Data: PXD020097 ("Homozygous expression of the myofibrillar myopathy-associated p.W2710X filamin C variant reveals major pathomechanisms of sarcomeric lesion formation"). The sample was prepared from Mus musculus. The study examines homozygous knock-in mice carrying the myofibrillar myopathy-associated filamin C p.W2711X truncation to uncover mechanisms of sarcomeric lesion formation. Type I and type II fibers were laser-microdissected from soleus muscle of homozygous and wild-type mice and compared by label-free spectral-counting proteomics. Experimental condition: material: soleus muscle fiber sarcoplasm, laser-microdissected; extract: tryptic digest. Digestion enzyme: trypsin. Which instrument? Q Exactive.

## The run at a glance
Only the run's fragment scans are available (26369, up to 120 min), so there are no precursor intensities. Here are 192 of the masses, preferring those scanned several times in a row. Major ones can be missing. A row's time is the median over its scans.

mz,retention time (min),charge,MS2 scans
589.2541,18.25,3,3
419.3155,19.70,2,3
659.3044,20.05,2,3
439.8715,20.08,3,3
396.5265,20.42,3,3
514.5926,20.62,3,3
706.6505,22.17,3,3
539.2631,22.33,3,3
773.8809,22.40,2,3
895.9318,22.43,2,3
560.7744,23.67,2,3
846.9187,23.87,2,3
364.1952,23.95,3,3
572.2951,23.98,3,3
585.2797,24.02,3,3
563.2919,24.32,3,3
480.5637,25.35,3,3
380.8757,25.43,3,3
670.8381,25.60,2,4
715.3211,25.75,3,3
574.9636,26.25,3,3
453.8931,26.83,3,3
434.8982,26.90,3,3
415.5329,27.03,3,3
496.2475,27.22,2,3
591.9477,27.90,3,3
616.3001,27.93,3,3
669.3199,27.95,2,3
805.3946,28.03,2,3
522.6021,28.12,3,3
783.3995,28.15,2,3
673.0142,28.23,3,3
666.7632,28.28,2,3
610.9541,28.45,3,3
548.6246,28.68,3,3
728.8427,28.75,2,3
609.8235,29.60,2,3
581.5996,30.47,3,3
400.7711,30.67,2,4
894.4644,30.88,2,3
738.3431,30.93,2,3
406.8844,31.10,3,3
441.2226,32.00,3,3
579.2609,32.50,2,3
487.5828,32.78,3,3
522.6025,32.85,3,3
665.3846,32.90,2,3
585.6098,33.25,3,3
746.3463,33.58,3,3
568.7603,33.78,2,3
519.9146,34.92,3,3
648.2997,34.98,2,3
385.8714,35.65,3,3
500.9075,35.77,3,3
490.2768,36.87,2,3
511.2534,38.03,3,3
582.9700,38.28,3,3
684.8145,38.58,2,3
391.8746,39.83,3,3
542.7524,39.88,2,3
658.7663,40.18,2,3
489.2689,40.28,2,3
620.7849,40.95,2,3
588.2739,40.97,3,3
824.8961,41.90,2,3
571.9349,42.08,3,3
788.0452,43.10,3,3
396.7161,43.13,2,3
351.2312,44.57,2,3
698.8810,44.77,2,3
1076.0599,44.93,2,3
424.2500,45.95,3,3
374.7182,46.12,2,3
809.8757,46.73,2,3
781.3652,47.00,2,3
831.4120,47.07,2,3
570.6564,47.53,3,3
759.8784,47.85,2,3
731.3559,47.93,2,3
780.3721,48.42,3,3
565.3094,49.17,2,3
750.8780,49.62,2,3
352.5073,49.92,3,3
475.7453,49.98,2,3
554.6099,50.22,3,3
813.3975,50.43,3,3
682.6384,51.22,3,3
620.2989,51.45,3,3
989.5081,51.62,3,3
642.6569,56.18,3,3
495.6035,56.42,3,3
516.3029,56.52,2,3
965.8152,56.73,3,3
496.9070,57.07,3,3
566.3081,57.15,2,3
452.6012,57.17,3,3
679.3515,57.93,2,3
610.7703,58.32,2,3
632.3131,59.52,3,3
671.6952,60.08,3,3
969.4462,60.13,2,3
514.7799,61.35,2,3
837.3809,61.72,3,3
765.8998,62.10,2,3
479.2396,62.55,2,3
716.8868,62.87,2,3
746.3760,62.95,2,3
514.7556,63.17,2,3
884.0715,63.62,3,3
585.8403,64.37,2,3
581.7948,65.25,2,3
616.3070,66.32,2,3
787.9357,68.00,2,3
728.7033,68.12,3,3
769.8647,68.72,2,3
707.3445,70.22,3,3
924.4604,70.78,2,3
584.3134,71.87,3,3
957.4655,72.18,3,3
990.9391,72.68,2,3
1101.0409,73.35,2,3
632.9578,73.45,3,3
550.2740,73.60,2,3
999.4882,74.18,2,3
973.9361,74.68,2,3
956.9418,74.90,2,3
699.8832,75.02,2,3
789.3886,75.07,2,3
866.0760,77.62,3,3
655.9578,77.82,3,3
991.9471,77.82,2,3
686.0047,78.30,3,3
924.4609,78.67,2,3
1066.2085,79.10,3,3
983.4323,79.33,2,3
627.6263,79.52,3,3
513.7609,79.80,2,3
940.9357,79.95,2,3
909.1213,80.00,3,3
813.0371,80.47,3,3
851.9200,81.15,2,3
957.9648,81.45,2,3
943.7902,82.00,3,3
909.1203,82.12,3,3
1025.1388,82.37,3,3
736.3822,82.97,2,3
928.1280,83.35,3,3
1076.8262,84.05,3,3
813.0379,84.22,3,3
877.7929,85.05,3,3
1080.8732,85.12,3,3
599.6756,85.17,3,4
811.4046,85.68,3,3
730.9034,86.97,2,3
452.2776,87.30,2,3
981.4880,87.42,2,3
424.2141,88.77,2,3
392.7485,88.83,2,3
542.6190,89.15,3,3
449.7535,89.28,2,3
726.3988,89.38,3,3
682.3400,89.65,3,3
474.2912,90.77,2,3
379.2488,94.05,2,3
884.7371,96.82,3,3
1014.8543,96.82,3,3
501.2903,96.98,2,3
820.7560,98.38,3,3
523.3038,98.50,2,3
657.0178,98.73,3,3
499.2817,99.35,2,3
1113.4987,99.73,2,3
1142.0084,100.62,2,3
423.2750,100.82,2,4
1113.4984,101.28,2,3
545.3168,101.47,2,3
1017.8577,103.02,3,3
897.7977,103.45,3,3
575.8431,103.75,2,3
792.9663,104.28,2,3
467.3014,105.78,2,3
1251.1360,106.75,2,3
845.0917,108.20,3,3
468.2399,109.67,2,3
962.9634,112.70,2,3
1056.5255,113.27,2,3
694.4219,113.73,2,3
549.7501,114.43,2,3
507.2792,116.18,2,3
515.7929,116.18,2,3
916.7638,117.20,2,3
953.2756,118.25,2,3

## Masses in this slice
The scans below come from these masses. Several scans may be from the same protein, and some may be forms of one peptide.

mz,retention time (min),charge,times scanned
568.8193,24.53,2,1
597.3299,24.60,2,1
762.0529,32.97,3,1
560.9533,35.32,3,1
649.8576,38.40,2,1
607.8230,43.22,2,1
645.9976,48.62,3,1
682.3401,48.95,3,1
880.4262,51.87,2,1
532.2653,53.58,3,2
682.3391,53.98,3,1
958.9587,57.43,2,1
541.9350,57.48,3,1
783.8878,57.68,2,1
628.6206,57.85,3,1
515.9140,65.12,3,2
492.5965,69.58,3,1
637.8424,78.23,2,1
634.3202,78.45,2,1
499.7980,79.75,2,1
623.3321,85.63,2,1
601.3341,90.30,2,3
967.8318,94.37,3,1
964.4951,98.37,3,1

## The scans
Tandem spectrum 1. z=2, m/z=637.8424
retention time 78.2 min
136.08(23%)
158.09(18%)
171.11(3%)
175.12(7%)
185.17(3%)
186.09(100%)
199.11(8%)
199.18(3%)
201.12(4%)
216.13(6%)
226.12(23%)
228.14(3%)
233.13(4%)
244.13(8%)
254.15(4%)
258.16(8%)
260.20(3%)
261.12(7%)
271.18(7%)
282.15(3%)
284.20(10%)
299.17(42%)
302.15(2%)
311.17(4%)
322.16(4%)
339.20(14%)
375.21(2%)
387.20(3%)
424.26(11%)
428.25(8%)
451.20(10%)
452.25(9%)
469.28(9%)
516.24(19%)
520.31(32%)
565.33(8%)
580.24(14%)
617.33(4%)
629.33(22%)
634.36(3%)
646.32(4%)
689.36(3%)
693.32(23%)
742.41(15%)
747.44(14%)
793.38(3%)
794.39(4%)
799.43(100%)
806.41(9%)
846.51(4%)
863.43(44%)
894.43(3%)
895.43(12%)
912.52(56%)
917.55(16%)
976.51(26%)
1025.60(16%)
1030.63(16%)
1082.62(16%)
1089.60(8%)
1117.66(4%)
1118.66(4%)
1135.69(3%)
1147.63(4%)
Best candidate: (cam)-AGLLGLLEEM(ox)R
Reliability: low
What each peak is: y7-CH4SO at 799.43, b2 at 186.09, y8-CH4SO at 912.52, y7 at 863.43, b3 at 299.17, y8 at 976.51, y5 at 693.32, precursor-NH3 2+ at 629.33, y4-CH4SO at 516.24, a2 at 158.09, y10-CH4SO at 1082.62, y9-CH4SO at 1025.60, y6-CH4SO at 742.41, y4 at 580.24, int(GLL) at 284.20, y3 at 451.20, b5 at 469.28, y6 at 806.41, y9 at 1089.60, y2-CH4SO at 258.16, y1 at 175.12, a3 at 271.18, y2 at 322.16, y3-CH4SO at 387.20

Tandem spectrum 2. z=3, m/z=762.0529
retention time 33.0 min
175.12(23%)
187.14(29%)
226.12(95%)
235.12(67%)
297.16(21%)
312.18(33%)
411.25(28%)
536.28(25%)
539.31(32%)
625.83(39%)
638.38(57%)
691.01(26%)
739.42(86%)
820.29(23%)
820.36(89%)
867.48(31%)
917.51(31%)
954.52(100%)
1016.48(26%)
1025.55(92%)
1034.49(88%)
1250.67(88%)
Best candidate: TLPHSPGSAGEPQASQTVQVHR
Reliability: high
What each peak is: y8 at 954.52, int(PQ) at 226.12, y9 at 1025.55, y11 at 1250.67, b11 at 1034.49, y6 at 739.42, int(PH) at 235.12, y5 at 638.38, y11 2+ at 625.83, y2 at 312.18, y4 at 539.31, y7 at 867.48, a2 at 187.14, y3 at 411.25, b11-H2O at 1016.48, b5 at 536.28, y1 at 175.12, int(PQA) at 297.16

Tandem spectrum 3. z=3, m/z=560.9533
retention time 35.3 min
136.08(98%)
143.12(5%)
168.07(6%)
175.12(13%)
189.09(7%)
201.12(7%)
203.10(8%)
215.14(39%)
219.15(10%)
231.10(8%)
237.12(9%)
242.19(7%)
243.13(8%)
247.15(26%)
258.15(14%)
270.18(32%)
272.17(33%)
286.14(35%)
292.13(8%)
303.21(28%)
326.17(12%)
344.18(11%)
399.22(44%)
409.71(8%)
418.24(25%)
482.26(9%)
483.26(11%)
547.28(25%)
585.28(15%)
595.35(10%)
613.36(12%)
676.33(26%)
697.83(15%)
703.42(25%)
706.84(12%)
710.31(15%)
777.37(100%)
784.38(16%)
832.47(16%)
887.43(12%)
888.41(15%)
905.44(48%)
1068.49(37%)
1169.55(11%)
Best candidate: IK(fo)ELTYQTEEDRK
Reliability: medium
Close rivals: (fo)-IKELTYQTEEDRK (very low)
What each peak is (top candidate): y6 at 777.37, imm Y at 136.08, y7 at 905.44, b3 at 399.22, int(LT) at 215.14, y8 at 1068.49, int(K(fo)E) at 286.14, b2 at 270.18, y2 at 303.21, y5 at 676.33, y4 at 547.28, y3 at 418.24, y12 2+ at 784.38, y7-NH3 at 888.41, y9 2+ at 585.28, int(K(fo)E-CO) at 258.15, b5 at 613.36, int(ELT-H2O) at 326.17, y7-H2O at 887.43, y9 at 1169.55, int(ELT) at 344.18, b5-H2O at 595.35, int(EL) at 243.13, int(TE) at 231.10, int(YQ) at 292.13, int(TE-CO) at 203.10, a2 at 242.19

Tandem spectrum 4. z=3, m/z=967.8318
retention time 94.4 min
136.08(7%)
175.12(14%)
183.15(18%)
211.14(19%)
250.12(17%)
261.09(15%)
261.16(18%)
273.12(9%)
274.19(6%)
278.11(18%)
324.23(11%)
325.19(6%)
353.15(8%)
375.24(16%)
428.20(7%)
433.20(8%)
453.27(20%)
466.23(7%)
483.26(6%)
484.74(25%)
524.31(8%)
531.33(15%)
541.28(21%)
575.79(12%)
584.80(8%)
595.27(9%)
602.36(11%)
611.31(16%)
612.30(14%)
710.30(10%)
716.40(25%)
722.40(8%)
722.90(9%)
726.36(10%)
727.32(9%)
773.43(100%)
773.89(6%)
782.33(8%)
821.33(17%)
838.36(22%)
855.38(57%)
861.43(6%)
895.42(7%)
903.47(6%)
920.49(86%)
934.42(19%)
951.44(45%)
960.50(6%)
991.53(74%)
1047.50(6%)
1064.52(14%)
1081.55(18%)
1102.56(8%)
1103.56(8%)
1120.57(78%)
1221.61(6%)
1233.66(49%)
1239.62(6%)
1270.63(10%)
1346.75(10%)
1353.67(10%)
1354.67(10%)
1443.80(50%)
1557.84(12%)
Best candidate: M(ox)QGTLEDQIIQANPLLEAFGNAK(fo)TVR
Reliability: fairly high
What each peak is: y7 at 773.43, y8 at 920.49, y10 at 1120.57, y9 at 991.53, b8-CH4SO at 855.38, y13 at 1443.80, y11 at 1233.66, y6 at 716.40, int(PLLE) at 453.27, int(PL) at 211.14, b10-CH4SO at 1081.55, int(PL-CO) at 183.15, y3 at 375.24, y4 at 531.33, b6-CH4SO at 612.30, y1 at 175.12, y14 at 1557.84, int(PLL) at 324.23, y5 at 602.36, y12 at 1346.75, b7-CH4SO at 727.32, y13 2+ isotope at 722.90, int(PLLEA) at 524.31, y10-H2O isotope at 1103.56, y13 2+ at 722.40, y10-H2O at 1102.56, y2 at 274.19, b5-CH4SO at 483.26, int(NPL) at 325.19, y8-NH3 at 903.47

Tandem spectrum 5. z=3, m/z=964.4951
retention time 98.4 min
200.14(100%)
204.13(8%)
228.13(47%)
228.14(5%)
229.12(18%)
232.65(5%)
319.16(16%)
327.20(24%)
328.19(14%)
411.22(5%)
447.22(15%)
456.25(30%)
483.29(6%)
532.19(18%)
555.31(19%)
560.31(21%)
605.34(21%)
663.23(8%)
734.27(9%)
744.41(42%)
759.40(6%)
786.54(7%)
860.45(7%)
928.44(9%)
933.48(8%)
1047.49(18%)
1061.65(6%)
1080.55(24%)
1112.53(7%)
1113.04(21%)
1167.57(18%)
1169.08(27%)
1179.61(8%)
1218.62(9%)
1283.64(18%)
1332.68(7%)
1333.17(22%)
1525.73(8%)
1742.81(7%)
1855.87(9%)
Best candidate: (cam)-GLVEVIIQQLSEDDKGSYTAQLQDGK
Reliability: medium
What each peak is: a2 at 200.14, b2 at 228.13, b4 at 456.25, y21 2+ at 1169.08, b3 at 327.20, y5 at 560.31, b5 at 555.31, int(VE) at 229.12, y19-NH3 2+ at 1047.49, y11 at 1167.57, y3 at 319.16, y4 at 447.22, int(VEV) at 328.19, y22 2+ at 1218.62, y2 at 204.13, y20 2+ at 1112.53, y24 2+ at 1332.68, y8 at 860.45, int(IIQQ) at 483.29, y7 at 759.40

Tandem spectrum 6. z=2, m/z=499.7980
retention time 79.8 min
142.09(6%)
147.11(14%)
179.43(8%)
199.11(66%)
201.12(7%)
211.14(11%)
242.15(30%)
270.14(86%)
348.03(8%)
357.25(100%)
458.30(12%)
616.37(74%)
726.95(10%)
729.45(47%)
Best candidate: (fo)-IGALSATPLK
Reliability: fairly high
What each peak is: y3 at 357.25, b3 at 270.14, y6 at 616.37, b2 at 199.11, y7 at 729.45, a3 at 242.15, y1 at 147.11, y4 at 458.30, int(PL) at 211.14, int(LS) at 201.12, b1 at 142.09

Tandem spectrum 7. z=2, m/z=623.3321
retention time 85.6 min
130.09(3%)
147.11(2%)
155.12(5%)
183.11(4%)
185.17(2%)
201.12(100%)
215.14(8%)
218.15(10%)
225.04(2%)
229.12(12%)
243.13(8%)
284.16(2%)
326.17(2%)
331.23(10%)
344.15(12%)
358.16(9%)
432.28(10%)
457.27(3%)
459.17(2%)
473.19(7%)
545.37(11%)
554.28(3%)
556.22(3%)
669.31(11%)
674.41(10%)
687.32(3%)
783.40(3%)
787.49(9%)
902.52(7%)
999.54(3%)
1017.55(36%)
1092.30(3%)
Best candidate: DIDDLELTLAK
Reliability: high
What each peak is: a2 at 201.12, y9 at 1017.55, b2 at 229.12, b3 at 344.15, y5 at 545.37, y2 at 218.15, y6 at 674.41, y4 at 432.28, y3 at 331.23, int(DLE) at 358.16, y7 at 787.49, int(LE) at 243.13, int(LT) at 215.14, y8 at 902.52, int(DDLE) at 473.19, y9-H2O at 999.54, int(LELT) at 457.27, y1-NH3 at 130.09, b4 at 459.17, y1 at 147.11

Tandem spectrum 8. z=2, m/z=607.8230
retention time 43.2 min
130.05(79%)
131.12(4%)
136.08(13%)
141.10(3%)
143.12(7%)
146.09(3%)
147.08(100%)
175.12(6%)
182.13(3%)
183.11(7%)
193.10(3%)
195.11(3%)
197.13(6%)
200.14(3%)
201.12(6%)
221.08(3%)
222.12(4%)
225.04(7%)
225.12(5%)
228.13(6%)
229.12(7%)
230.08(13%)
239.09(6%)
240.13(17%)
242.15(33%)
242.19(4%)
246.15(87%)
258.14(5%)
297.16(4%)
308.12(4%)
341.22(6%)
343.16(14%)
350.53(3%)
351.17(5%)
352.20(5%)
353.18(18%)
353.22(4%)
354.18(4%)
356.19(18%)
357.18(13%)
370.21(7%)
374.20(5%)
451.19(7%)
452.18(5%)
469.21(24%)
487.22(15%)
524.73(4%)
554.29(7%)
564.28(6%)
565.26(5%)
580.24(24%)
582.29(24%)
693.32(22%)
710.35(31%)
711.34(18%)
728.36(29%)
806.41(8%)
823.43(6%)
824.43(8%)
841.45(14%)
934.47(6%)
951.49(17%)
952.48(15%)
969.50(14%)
Best candidate: EKNDLQLQVQ
Reliability: high
What each peak is: y1 at 147.08, y2 at 246.15, y1-NH3 at 130.05, int(LQ) at 242.15, b6-H2O at 710.35, b6 at 728.36, b4-H2O at 469.21, b5-H2O at 582.29, y3-H2O at 356.19, b2-H2O at 240.13, b8-H2O at 951.49, b8-NH3 at 952.48, b4 at 487.22, int(NDL) at 343.16, b8 at 969.50, b7 at 841.45, int(ND) at 230.08, y3-NH3 at 357.18, int(QLQ) at 370.21, y2-NH3 at 229.12, y2-H2O at 228.13, b7-H2O at 823.43, int(LQV) at 341.22, b2 at 258.14, y3 at 374.20, b3-H2O at 354.18

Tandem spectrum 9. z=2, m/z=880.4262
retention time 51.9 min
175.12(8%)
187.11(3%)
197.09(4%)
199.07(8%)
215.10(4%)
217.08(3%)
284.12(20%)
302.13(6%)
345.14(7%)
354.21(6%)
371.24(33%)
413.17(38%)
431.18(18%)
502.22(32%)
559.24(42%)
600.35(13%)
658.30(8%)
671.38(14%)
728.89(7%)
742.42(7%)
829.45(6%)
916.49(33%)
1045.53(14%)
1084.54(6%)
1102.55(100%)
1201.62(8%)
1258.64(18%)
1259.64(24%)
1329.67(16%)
Best candidate: (fo)-SVSEAGVGESSAATQPVR
Reliability: fairly high
What each peak is: y11 at 1102.55, b6 at 559.24, b4-H2O at 413.17, y9 at 916.49, y3 at 371.24, b5 at 502.22, y13 isotope at 1259.64, b3-H2O at 284.12, b4 at 431.18, y13 at 1258.64, y14 at 1329.67, y6 at 671.38, y10 at 1045.53, y5 at 600.35, y1 at 175.12, y12 at 1201.62, int(SE-H2O) at 199.07, b7 at 658.30, y7 at 742.42, int(SEAG) at 345.14, y8 at 829.45, y11-H2O at 1084.54, b3 at 302.13, y3-NH3 at 354.21, b2 at 215.10, b2-H2O at 197.09, a2 at 187.11, int(SE) at 217.08

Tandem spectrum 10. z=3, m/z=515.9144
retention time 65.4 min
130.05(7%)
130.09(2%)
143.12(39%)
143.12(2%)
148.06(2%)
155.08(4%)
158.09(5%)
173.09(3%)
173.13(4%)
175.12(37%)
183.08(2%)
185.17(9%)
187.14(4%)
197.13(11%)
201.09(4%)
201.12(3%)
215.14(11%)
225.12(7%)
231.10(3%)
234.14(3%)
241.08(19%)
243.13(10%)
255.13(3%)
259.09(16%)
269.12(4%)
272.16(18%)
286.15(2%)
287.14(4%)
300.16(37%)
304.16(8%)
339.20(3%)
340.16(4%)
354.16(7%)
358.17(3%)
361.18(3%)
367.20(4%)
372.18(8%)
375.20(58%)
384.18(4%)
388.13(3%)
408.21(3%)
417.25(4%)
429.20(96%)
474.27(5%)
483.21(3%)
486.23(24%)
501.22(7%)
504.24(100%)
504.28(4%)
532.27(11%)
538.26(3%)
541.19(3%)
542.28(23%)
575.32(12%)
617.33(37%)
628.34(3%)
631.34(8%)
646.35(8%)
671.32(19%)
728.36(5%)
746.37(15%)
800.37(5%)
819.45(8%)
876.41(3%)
Best candidate: not identified

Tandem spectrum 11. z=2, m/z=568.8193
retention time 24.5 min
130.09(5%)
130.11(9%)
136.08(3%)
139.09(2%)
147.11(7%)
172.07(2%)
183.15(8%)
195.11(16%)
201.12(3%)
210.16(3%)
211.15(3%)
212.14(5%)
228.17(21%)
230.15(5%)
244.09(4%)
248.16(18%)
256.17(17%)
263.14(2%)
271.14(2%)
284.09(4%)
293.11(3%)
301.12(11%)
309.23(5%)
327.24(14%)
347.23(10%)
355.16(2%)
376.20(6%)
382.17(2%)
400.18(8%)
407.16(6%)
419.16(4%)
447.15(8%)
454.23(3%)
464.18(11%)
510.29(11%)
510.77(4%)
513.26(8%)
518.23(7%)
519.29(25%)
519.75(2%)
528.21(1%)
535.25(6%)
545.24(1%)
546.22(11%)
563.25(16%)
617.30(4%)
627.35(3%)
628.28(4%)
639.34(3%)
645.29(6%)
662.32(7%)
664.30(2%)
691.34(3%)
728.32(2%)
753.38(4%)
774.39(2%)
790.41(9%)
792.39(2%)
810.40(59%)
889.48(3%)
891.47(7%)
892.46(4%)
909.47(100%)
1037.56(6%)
Best candidate: VKVGNEYVTK
Reliability: high
What each peak is: y8 at 909.47, y7 at 810.40, y9 2+ at 519.29, b2 at 228.17, y2 at 248.16, b3 at 327.24, int(GNE) at 301.12, int(GNEY) at 464.18, y4 at 510.29, y3 at 347.23, b7 at 790.41, int(VGNE) at 400.18, y1 at 147.11, y8-H2O at 891.47, int(NEY) at 407.16, y9 at 1037.56, y1-NH3 at 130.09, b3-H2O at 309.23, y2-H2O at 230.15, y6 at 753.38, y9-NH3 2+ at 510.77, int(NE) at 244.09, int(EY) at 293.11, b2-NH3 at 211.15, y5 at 639.34, imm Y at 136.08, b8 at 889.48, b6 at 627.35, int(VT) at 201.12, b2-H2O at 210.16, int(GN) at 172.07, int(VGN) at 271.14, y7-H2O at 792.39, int(YV) at 263.14

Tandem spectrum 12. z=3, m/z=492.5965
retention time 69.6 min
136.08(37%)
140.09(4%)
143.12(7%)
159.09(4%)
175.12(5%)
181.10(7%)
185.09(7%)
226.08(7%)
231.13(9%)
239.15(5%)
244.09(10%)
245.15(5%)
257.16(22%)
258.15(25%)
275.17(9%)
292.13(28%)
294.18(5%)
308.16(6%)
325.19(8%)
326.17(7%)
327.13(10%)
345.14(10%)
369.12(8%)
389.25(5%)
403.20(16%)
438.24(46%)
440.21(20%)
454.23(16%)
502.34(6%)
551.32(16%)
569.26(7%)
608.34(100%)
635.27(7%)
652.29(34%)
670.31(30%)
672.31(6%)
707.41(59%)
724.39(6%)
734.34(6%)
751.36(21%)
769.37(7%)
Best candidate: DPLNETVVGLYQK
Reliability: high
What each peak is: y5 at 608.34, y6 at 707.41, y3 at 438.24, imm Y at 136.08, b6-H2O at 652.29, b6 at 670.31, int(YQ) at 292.13, y2-NH3 at 258.15, y2-H2O at 257.16, b7-H2O at 751.36, b4 at 440.21, int(PLNE) at 454.23, y4 at 551.32, int(NET-H2O) at 327.13, int(NE) at 244.09, int(NET) at 345.14, y2 at 275.17, int(PLN) at 325.19, b3 at 326.17, int(NE-H2O) at 226.08, a2 at 185.09, b5 at 569.26, b7 at 769.37, b3-H2O at 308.16

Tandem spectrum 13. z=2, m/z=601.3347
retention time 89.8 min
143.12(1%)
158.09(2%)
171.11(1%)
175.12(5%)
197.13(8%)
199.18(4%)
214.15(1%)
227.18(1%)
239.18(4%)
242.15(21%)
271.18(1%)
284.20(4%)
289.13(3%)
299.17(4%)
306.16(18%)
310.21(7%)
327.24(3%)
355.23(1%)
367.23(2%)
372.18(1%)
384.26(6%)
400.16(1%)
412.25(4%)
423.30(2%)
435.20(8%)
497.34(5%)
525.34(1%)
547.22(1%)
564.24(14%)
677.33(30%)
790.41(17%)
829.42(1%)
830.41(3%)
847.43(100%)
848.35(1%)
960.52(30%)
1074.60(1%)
Best candidate: AGLLGLLEEMR
Reliability: high
What each peak is: y7 at 847.43, y8 at 960.52, y5 at 677.33, b3 at 242.15, y2 at 306.16, y6 at 790.41, y4 at 564.24, y3 at 435.20, a5 at 384.26, y1 at 175.12, a6 at 497.34, b5 at 412.25, int(GLL) at 284.20, int(LL-CO) at 199.18, y7-NH3 at 830.41, a4 at 327.24, y2-NH3 at 289.13, y1-NH3 at 158.09, int(LL) at 227.18, a3 at 214.15, b6 at 525.34, int(GL) at 171.11, int(GL-CO) at 143.12, y7-H2O at 829.42, y4-NH3 at 547.22, int(LEE) at 372.18, b4 at 355.23

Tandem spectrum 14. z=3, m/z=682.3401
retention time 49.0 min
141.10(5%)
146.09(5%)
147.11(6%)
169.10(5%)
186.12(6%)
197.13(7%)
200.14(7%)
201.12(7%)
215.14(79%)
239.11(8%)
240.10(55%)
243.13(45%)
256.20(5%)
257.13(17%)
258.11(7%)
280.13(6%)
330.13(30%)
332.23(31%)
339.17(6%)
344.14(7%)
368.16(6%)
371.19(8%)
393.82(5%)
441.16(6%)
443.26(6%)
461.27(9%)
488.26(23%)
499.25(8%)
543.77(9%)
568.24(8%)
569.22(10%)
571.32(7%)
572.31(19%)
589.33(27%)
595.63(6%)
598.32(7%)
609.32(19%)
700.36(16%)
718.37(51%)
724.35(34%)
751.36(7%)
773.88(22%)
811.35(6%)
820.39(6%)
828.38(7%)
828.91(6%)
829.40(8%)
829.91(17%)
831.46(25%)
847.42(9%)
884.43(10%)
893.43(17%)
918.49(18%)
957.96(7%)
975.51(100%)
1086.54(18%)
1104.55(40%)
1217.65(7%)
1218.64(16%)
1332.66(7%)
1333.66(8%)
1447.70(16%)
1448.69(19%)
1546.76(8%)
Best candidate: LEQQVDDLEGSLEQEK(cam)K
Reliability: fairly high
What each peak is: y8 at 975.51, a2 at 215.14, int(EQ-H2O) at 240.10, y5 at 718.37, b2 at 243.13, y9 at 1104.55, y12 2+ at 724.35, y2 at 332.23, int(VDD) at 330.13, y4 at 589.33, y6 at 831.46, y8 2+ at 488.26, y13 2+ at 773.88, y10 2+ at 609.32, y4-NH3 at 572.31, y12 isotope at 1448.69, y7 at 918.49, y9-H2O at 1086.54, y15-NH3 2+ at 893.43, int(QQ) at 257.13, y12 at 1447.70, y5-H2O at 700.36, y9-H2O 2+ at 543.77, y3 at 461.27, b4 at 499.25, y14-NH3 2+ at 829.40, y11 isotope at 1333.66, y13 at 1546.76, b3 at 371.19, b5 at 598.32, y16-NH3 2+ at 957.96, int(EQ) at 258.11, int(DDL) at 344.14, y10 at 1217.65, b7 at 828.38, y4-H2O at 571.32, y11 at 1332.66, int(SL) at 201.12, b7-NH3 at 811.35, y1 at 147.11, y14-H2O 2+ at 828.91, y3-H2O at 443.26

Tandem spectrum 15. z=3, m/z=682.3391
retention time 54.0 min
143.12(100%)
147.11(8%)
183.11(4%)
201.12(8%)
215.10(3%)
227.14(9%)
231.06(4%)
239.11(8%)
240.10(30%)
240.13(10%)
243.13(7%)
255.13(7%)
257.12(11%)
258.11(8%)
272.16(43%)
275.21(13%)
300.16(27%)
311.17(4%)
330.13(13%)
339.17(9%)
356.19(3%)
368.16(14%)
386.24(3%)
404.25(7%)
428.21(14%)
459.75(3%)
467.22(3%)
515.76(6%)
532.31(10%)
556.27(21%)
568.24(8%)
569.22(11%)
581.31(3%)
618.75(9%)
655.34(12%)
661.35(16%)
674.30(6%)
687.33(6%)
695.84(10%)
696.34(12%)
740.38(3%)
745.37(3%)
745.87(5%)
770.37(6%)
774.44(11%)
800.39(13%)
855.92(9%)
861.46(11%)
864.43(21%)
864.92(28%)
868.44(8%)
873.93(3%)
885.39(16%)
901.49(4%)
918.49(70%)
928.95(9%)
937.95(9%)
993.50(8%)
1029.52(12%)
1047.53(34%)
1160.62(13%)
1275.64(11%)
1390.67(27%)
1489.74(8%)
Best candidate: (cam)-LEQQVDDLEGSLEQEKK
Reliability: fairly high
What each peak is: a1 at 143.12, y8 at 918.49, a2 at 272.16, y9 at 1047.53, int(EQ-H2O) at 240.10, y15-NH3 2+ at 864.92, y12 at 1390.67, b2 at 300.16, b4 at 556.27, y15-H2O 2+ at 864.43, y5 at 661.35, b7 at 885.39, b3 at 428.21, y10 at 1160.62, y14-H2O 2+ at 800.39, y2 at 275.21, int(VDD) at 330.13, b5 at 655.34, y12 2+ isotope at 696.34, y9-H2O at 1029.52, y6 at 774.44, y11 at 1275.64, int(QQ) at 257.12, y7 at 861.46, y4 at 532.31, y12 2+ at 695.84, y16-H2O 2+ at 928.95, y16 2+ at 937.95, int(SL) at 201.12, int(EQ) at 258.11, y1 at 147.11, y13 at 1489.74, y3 at 404.25, int(LE) at 243.13, b6 at 770.37, y13 2+ isotope at 745.87, int(SL-H2O) at 183.11, int(DD) at 231.06, int(VD) at 215.10, y8 2+ at 459.75, y13 2+ at 745.37, y3-H2O at 386.24, int(QQV) at 356.19

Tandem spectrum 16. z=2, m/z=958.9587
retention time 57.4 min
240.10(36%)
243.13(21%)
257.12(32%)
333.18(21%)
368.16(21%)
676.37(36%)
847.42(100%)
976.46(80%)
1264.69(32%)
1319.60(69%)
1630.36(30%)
Best candidate: LEQQVDDLEGSLEQE(cam)K
Reliability: very low
What each peak is: y7 at 847.42, y8 at 976.46, y11 at 1319.60, int(QQ) at 257.12, y2 at 333.18, b2 at 243.13

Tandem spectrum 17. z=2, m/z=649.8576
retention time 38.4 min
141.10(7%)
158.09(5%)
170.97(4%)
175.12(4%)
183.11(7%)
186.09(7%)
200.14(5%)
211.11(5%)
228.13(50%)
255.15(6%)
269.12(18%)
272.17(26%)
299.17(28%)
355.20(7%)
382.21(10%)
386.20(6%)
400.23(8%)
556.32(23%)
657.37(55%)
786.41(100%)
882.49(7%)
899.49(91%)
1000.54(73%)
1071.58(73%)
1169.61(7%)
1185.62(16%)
Best candidate: INATLETK(fo)QPR
Reliability: fairly high
What each peak is: y6 at 786.41, y8 at 1000.54, y9 at 1071.58, y5 at 657.37, b2 at 228.13, b3 at 299.17, y2 at 272.17, y4 at 556.32, y10 at 1185.62, b4-H2O at 382.21, y3 at 400.23, int(NA) at 186.09, y2-NH3 at 255.15, int(TK(fo)Q) at 386.20, a2 at 200.14, b2-NH3 at 211.11, y1-NH3 at 158.09, y1 at 175.12

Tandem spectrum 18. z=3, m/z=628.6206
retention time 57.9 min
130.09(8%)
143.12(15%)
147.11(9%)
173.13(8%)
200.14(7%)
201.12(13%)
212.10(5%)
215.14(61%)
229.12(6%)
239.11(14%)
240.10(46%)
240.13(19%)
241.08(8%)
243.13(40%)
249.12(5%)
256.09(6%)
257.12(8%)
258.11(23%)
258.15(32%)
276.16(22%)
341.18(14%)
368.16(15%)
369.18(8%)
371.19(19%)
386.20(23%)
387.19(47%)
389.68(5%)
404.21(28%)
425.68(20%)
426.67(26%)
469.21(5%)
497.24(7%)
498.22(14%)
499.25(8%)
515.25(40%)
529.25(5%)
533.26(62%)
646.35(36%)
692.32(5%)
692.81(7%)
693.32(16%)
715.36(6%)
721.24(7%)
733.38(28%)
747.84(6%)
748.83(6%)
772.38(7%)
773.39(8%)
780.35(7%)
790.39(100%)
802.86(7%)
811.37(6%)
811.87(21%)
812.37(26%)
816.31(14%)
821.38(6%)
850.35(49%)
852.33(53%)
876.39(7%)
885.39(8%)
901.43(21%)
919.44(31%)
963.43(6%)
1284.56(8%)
Best candidate: LEQQTDDLEGSLEQEK with a sodium ion in place of a proton (+21.982 Da); the site is not settled
Reliability: fairly high
What each peak is: y7 at 790.39, y4 at 533.26, a2 at 215.14, b7 at 852.33, y3-NH3 at 387.19, int(EQ-H2O) at 240.10, y4-H2O at 515.25, b2 at 243.13, y5 at 646.35, y2-H2O at 258.15, y8 at 919.44, y6 at 733.38, y3 at 404.21, int(EQ) at 258.11, y3-H2O at 386.20, y2 at 276.16, y8-H2O at 901.43, b3 at 371.19, int(SL) at 201.12, y1 at 147.11, int(SL-CO) at 173.13, b4 at 499.25, int(QQ) at 257.12, y1-NH3 at 130.09, y11 at 1284.56, y7-H2O at 772.38, y6-H2O at 715.36, int(DL) at 229.12

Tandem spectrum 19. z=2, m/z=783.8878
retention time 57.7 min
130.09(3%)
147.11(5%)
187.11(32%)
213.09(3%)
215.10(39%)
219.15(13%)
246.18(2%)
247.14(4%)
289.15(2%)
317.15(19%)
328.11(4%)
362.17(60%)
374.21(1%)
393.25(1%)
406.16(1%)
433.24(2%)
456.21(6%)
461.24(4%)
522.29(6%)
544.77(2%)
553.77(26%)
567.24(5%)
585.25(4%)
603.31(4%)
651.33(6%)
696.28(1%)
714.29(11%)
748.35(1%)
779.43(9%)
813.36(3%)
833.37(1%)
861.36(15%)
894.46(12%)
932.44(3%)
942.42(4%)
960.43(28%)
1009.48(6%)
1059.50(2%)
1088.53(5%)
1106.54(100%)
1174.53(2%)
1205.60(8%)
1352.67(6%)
Best candidate: DVFVPDDKEEFVK
Reliability: high
What each peak is: y9 at 1106.54, b3 at 362.17, b2 at 215.10, a2 at 187.11, y9 2+ at 553.77, int(VF-CO) at 219.15, y7 at 894.46, int(PDDKEE) at 714.29, y6 at 779.43, y10 at 1205.60, y8 at 1009.48, int(PDDK) at 456.21, y5 at 651.33, y4 at 522.29, y11 at 1352.67, y9-H2O at 1088.53, y1 at 147.11, int(PDD) at 328.11, int(VF) at 247.14, y10 2+ at 603.31, int(PDDKE) at 585.25, b4 at 461.24, int(PD) at 213.09, y1-NH3 at 130.09, a4 at 433.24, y2 at 246.18, y9-H2O 2+ at 544.77, b10 at 1174.53, y3 at 393.25, int(EEF) at 406.16

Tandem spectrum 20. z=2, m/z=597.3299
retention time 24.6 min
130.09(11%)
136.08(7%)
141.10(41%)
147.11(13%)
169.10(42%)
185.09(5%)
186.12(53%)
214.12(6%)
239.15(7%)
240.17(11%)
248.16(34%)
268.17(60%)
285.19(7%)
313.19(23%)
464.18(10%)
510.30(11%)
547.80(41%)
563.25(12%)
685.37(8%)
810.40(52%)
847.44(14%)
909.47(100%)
Compared with scan 11, this peptide measures about 57.02 Da heavier. Shared peaks include scan 11's y1, y2, y4, y7 and y8. Moved by the same mass, divided by the ion's charge: scan 11's b2 to 285.19, b7 to 847.44, y9 2+ to 547.80.
Best candidate: VK(cam)VGNEYVTK
Reliability: low
Close rivals: (cam)-VKVGNEYVTK (very low)
What each peak is (top candidate): y8 at 909.47, b2-NH3 at 268.17, y7 at 810.40, y9 2+ at 547.80, y2 at 248.16, b7 at 847.44, y1 at 147.11, y4 at 510.30, y1-NH3 at 130.09, int(GNEY) at 464.18, imm Y at 136.08, b2 at 285.19

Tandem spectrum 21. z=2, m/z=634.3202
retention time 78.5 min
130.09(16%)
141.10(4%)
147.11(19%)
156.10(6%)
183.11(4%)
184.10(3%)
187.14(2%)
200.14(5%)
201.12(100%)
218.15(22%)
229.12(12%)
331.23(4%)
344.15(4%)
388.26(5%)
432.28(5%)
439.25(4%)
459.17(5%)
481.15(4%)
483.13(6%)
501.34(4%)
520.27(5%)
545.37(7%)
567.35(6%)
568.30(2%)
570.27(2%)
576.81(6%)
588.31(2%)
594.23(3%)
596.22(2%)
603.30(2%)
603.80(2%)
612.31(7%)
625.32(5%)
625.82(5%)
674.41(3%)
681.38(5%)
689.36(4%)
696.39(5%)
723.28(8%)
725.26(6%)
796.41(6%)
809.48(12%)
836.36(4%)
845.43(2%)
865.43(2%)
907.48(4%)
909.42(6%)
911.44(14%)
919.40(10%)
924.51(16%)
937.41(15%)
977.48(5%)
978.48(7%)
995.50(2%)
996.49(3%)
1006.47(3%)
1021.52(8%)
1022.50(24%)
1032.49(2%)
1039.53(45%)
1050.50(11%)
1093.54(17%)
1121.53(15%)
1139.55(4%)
Compared with scan 7, this peptide measures about 21.98 Da heavier. Recurring here: that scan's b2, b3, y1, y2, y3, y4, y5 and y6. Moved by the same mass: that scan's b4 to 481.15, y8 to 924.51, y9 to 1039.53.
Best candidate: DIDDLELTLAK with a sodium ion in place of a proton (+21.982 Da); the site is not settled
Reliability: fairly high
What each peak is: a2 at 201.12, y9 at 1039.53, y9-NH3 at 1022.50, y2 at 218.15, y1 at 147.11, a10 at 1093.54, y1-NH3 at 130.09, y8 at 924.51, b8 at 937.41, b10 at 1121.53, b2 at 229.12, b9 at 1050.50, b8-H2O at 919.40, y9-H2O at 1021.52, b6 at 723.28, y5 at 545.37, y10 2+ at 576.81, a8 at 909.42, y9 2+ at 520.27, precursor-NH3 2+ at 625.82, y2-H2O at 200.14, precursor-H2O 2+ at 625.32, y4 at 432.28, b4 at 481.15, y3 at 331.23, b7 at 836.36, b3 at 344.15, y8-NH3 at 907.48, y6 at 674.41, b9-H2O at 1032.49, y10-NH3 2+ at 568.30

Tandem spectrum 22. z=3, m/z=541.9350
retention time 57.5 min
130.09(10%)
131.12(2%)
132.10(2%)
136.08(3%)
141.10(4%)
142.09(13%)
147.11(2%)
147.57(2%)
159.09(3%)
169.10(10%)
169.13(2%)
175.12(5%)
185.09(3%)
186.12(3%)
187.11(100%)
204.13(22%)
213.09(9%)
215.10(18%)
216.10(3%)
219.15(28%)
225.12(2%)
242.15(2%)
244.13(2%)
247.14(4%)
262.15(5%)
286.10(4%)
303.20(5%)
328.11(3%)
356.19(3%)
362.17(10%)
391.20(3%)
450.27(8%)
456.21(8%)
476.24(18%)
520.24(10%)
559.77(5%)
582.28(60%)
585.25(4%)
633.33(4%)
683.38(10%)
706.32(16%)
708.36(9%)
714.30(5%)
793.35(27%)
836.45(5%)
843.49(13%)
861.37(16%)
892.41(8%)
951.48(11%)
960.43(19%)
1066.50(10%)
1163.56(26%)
Best candidate: no reliable match

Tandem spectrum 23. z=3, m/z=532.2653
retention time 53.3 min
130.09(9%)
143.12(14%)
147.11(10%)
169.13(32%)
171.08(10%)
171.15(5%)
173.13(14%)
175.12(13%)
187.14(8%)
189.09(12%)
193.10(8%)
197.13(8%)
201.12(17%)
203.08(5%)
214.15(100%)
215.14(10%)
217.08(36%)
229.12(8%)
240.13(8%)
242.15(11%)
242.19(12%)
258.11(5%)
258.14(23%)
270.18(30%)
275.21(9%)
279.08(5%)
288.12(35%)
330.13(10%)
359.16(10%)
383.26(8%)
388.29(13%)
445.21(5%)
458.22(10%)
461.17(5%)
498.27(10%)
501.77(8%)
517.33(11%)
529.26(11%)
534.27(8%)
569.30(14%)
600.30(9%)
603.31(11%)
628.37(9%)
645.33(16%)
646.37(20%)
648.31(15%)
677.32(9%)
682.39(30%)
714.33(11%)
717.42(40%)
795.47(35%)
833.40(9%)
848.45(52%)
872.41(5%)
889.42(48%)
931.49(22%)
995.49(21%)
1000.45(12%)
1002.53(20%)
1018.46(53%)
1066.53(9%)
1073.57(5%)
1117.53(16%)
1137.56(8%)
Best candidate: (cam)-AITDAAM(ox)MAEELKK
Reliability: medium
What each peak is: a2 at 214.15, y7 at 848.45, y6 at 717.42, int(TDA) at 288.12, y8-CH4SO at 931.49, y8 at 995.49, y5 at 646.37, y9-CH4SO at 1002.53, y12-CH4SO 2+ at 645.33, y3 at 388.29, b5 at 529.26, y4 at 517.33, b2 at 242.15, int(AEE) at 330.13, int(TDAA) at 359.16, y1 at 147.11, b4 at 458.22, y1-NH3 at 130.09, y12 2+ at 677.32, y2 at 275.21, y9 at 1066.53, b6 at 600.30, y5-H2O at 628.37, y10 at 1137.56, int(DAA) at 258.11, int(MAEE) at 461.17, y10-CH4SO at 1073.57

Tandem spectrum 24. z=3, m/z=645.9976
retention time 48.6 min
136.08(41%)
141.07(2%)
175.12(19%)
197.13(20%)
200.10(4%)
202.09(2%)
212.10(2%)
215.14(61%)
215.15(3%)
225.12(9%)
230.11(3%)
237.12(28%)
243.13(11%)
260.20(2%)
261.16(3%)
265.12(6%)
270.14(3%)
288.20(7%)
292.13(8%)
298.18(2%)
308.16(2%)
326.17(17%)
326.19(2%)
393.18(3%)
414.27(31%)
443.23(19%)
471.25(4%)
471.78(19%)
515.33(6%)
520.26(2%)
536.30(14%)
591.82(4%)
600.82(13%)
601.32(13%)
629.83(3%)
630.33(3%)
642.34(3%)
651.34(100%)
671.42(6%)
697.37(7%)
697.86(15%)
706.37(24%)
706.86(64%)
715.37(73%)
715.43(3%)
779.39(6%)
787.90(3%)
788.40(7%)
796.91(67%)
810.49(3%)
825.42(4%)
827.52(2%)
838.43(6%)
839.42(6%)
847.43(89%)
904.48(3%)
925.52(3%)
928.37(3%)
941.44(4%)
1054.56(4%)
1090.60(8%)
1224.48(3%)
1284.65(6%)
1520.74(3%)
Best candidate: ELTYQTEEDRK(fo)NILR
Reliability: low
Close rivals: ELTYQTEEDRK(fo)NLLR (low)
What each peak is (top candidate): y10 2+ at 651.34, y13 2+ at 847.43, y11 2+ at 715.37, y12 2+ at 796.91, y11-NH3 2+ at 706.86, a2 at 215.14, imm Y at 136.08, y6 2+ at 414.27, int(TY-CO) at 237.12, y11-H2O 2+ at 706.37, y1 at 175.12, y7 2+ at 471.78, b3-H2O at 326.17, y8 2+ at 536.30, y9 2+ isotope at 601.32, y9 2+ at 600.82, b2 at 243.13, b2-H2O at 225.12, int(YQ) at 292.13, y12-NH3 2+ at 788.40, y2 at 288.20, y10-NH3 at 1284.65, y5 at 671.42, int(TY) at 265.12, y13-H2O 2+ at 838.43, y4 at 515.33, y8-NH3 at 1054.56, y9-H2O 2+ at 591.82, y6-NH3 at 810.49, y7-NH3 at 925.52, y10-H2O 2+ at 642.34, y12-H2O 2+ at 787.90, int(TYQ) at 393.18, int(QT) at 230.11, y6 at 827.52, int(QT-H2O) at 212.10

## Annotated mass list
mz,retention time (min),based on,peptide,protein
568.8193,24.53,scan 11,VKVGNEYVTK,Myh7 (or a close relative)
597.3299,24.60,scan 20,VK(cam)VGNEYVTK (site uncertain),Myh7 (or a close relative)
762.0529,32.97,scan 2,TLPHSPGSAGEPQASQTVQVHR,Myom3
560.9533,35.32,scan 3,IK(fo)ELTYQTEEDRK (site uncertain),Myh7
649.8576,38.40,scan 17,INATLETK(fo)QPR,Myh7 (or a close relative)
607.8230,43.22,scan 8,EKNDLQLQVQ,Myh7 (or a close relative)
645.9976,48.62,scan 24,ELTYQTEEDRK(fo)NILR (I or L uncertain),Myh7 (or a close relative)
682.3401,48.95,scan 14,LEQQVDDLEGSLEQEK(cam)K,Myh7 (or a close relative)
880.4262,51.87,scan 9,(fo)-SVSEAGVGESSAATQPVR,Myom3
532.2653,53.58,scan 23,(cam)-AITDAAM(ox)MAEELKK (uncertain),"Myh7 (or a close relative), if the peptide is right"
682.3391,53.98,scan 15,(cam)-LEQQVDDLEGSLEQEKK,Myh7 (or a close relative)
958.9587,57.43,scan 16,LEQQVDDLEGSLEQE(cam)K (only a guess),"Myh7 (or a close relative), if the peptide is right"
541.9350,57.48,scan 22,unknown,-
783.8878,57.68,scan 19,DVFVPDDKEEFVK,Myh7
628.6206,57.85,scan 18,"LEQQTDDLEGSLEQEK and a sodium ion in place of a proton (+21.982 Da), position not fixed by the fragments",a variant or close relative of Myh7
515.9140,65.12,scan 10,unknown,-
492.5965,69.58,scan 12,DPLNETVVGLYQK,Myh7 (or a close relative)
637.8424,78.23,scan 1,(cam)-AGLLGLLEEM(ox)R (uncertain),"Myh7 (or a close relative), if the peptide is right"
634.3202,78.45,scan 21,DIDDLELTLAK + a sodium ion in place of a proton (+21.982 Da) (site open),Myh7 (or a close relative)
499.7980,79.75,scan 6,(fo)-IGALSATPLK,Myom3
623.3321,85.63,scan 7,DIDDLELTLAK,Myh7 (or a close relative)
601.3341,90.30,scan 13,AGLLGLLEEMR,Myh7 (or a close relative)
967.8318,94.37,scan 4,M(ox)QGTLEDQIIQANPLLEAFGNAK(fo)TVR,a variant or close relative of Myh7
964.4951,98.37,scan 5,(cam)-GLVEVIIQQLSEDDKGSYTAQLQDGK (uncertain),"Myom3, if the peptide is right"

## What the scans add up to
- Scans 2, 6 and 9: 3 peptides of Myomesin-3 (Myom3, A2ABU4). These scans cover residues 2-23, 677-694 and 1221-1230 of its 1439 residues. Scan 5 may belong here too.
- Scans 3, 4, 7, 8, 11, 12, 13, 14, 15, 17, 18, 19, 20, 21 and 24: 12 peptides of Myosin-7 (Myh7, Q91Z83) or of its close relatives. Scans 1, 16 and 23 may belong here too.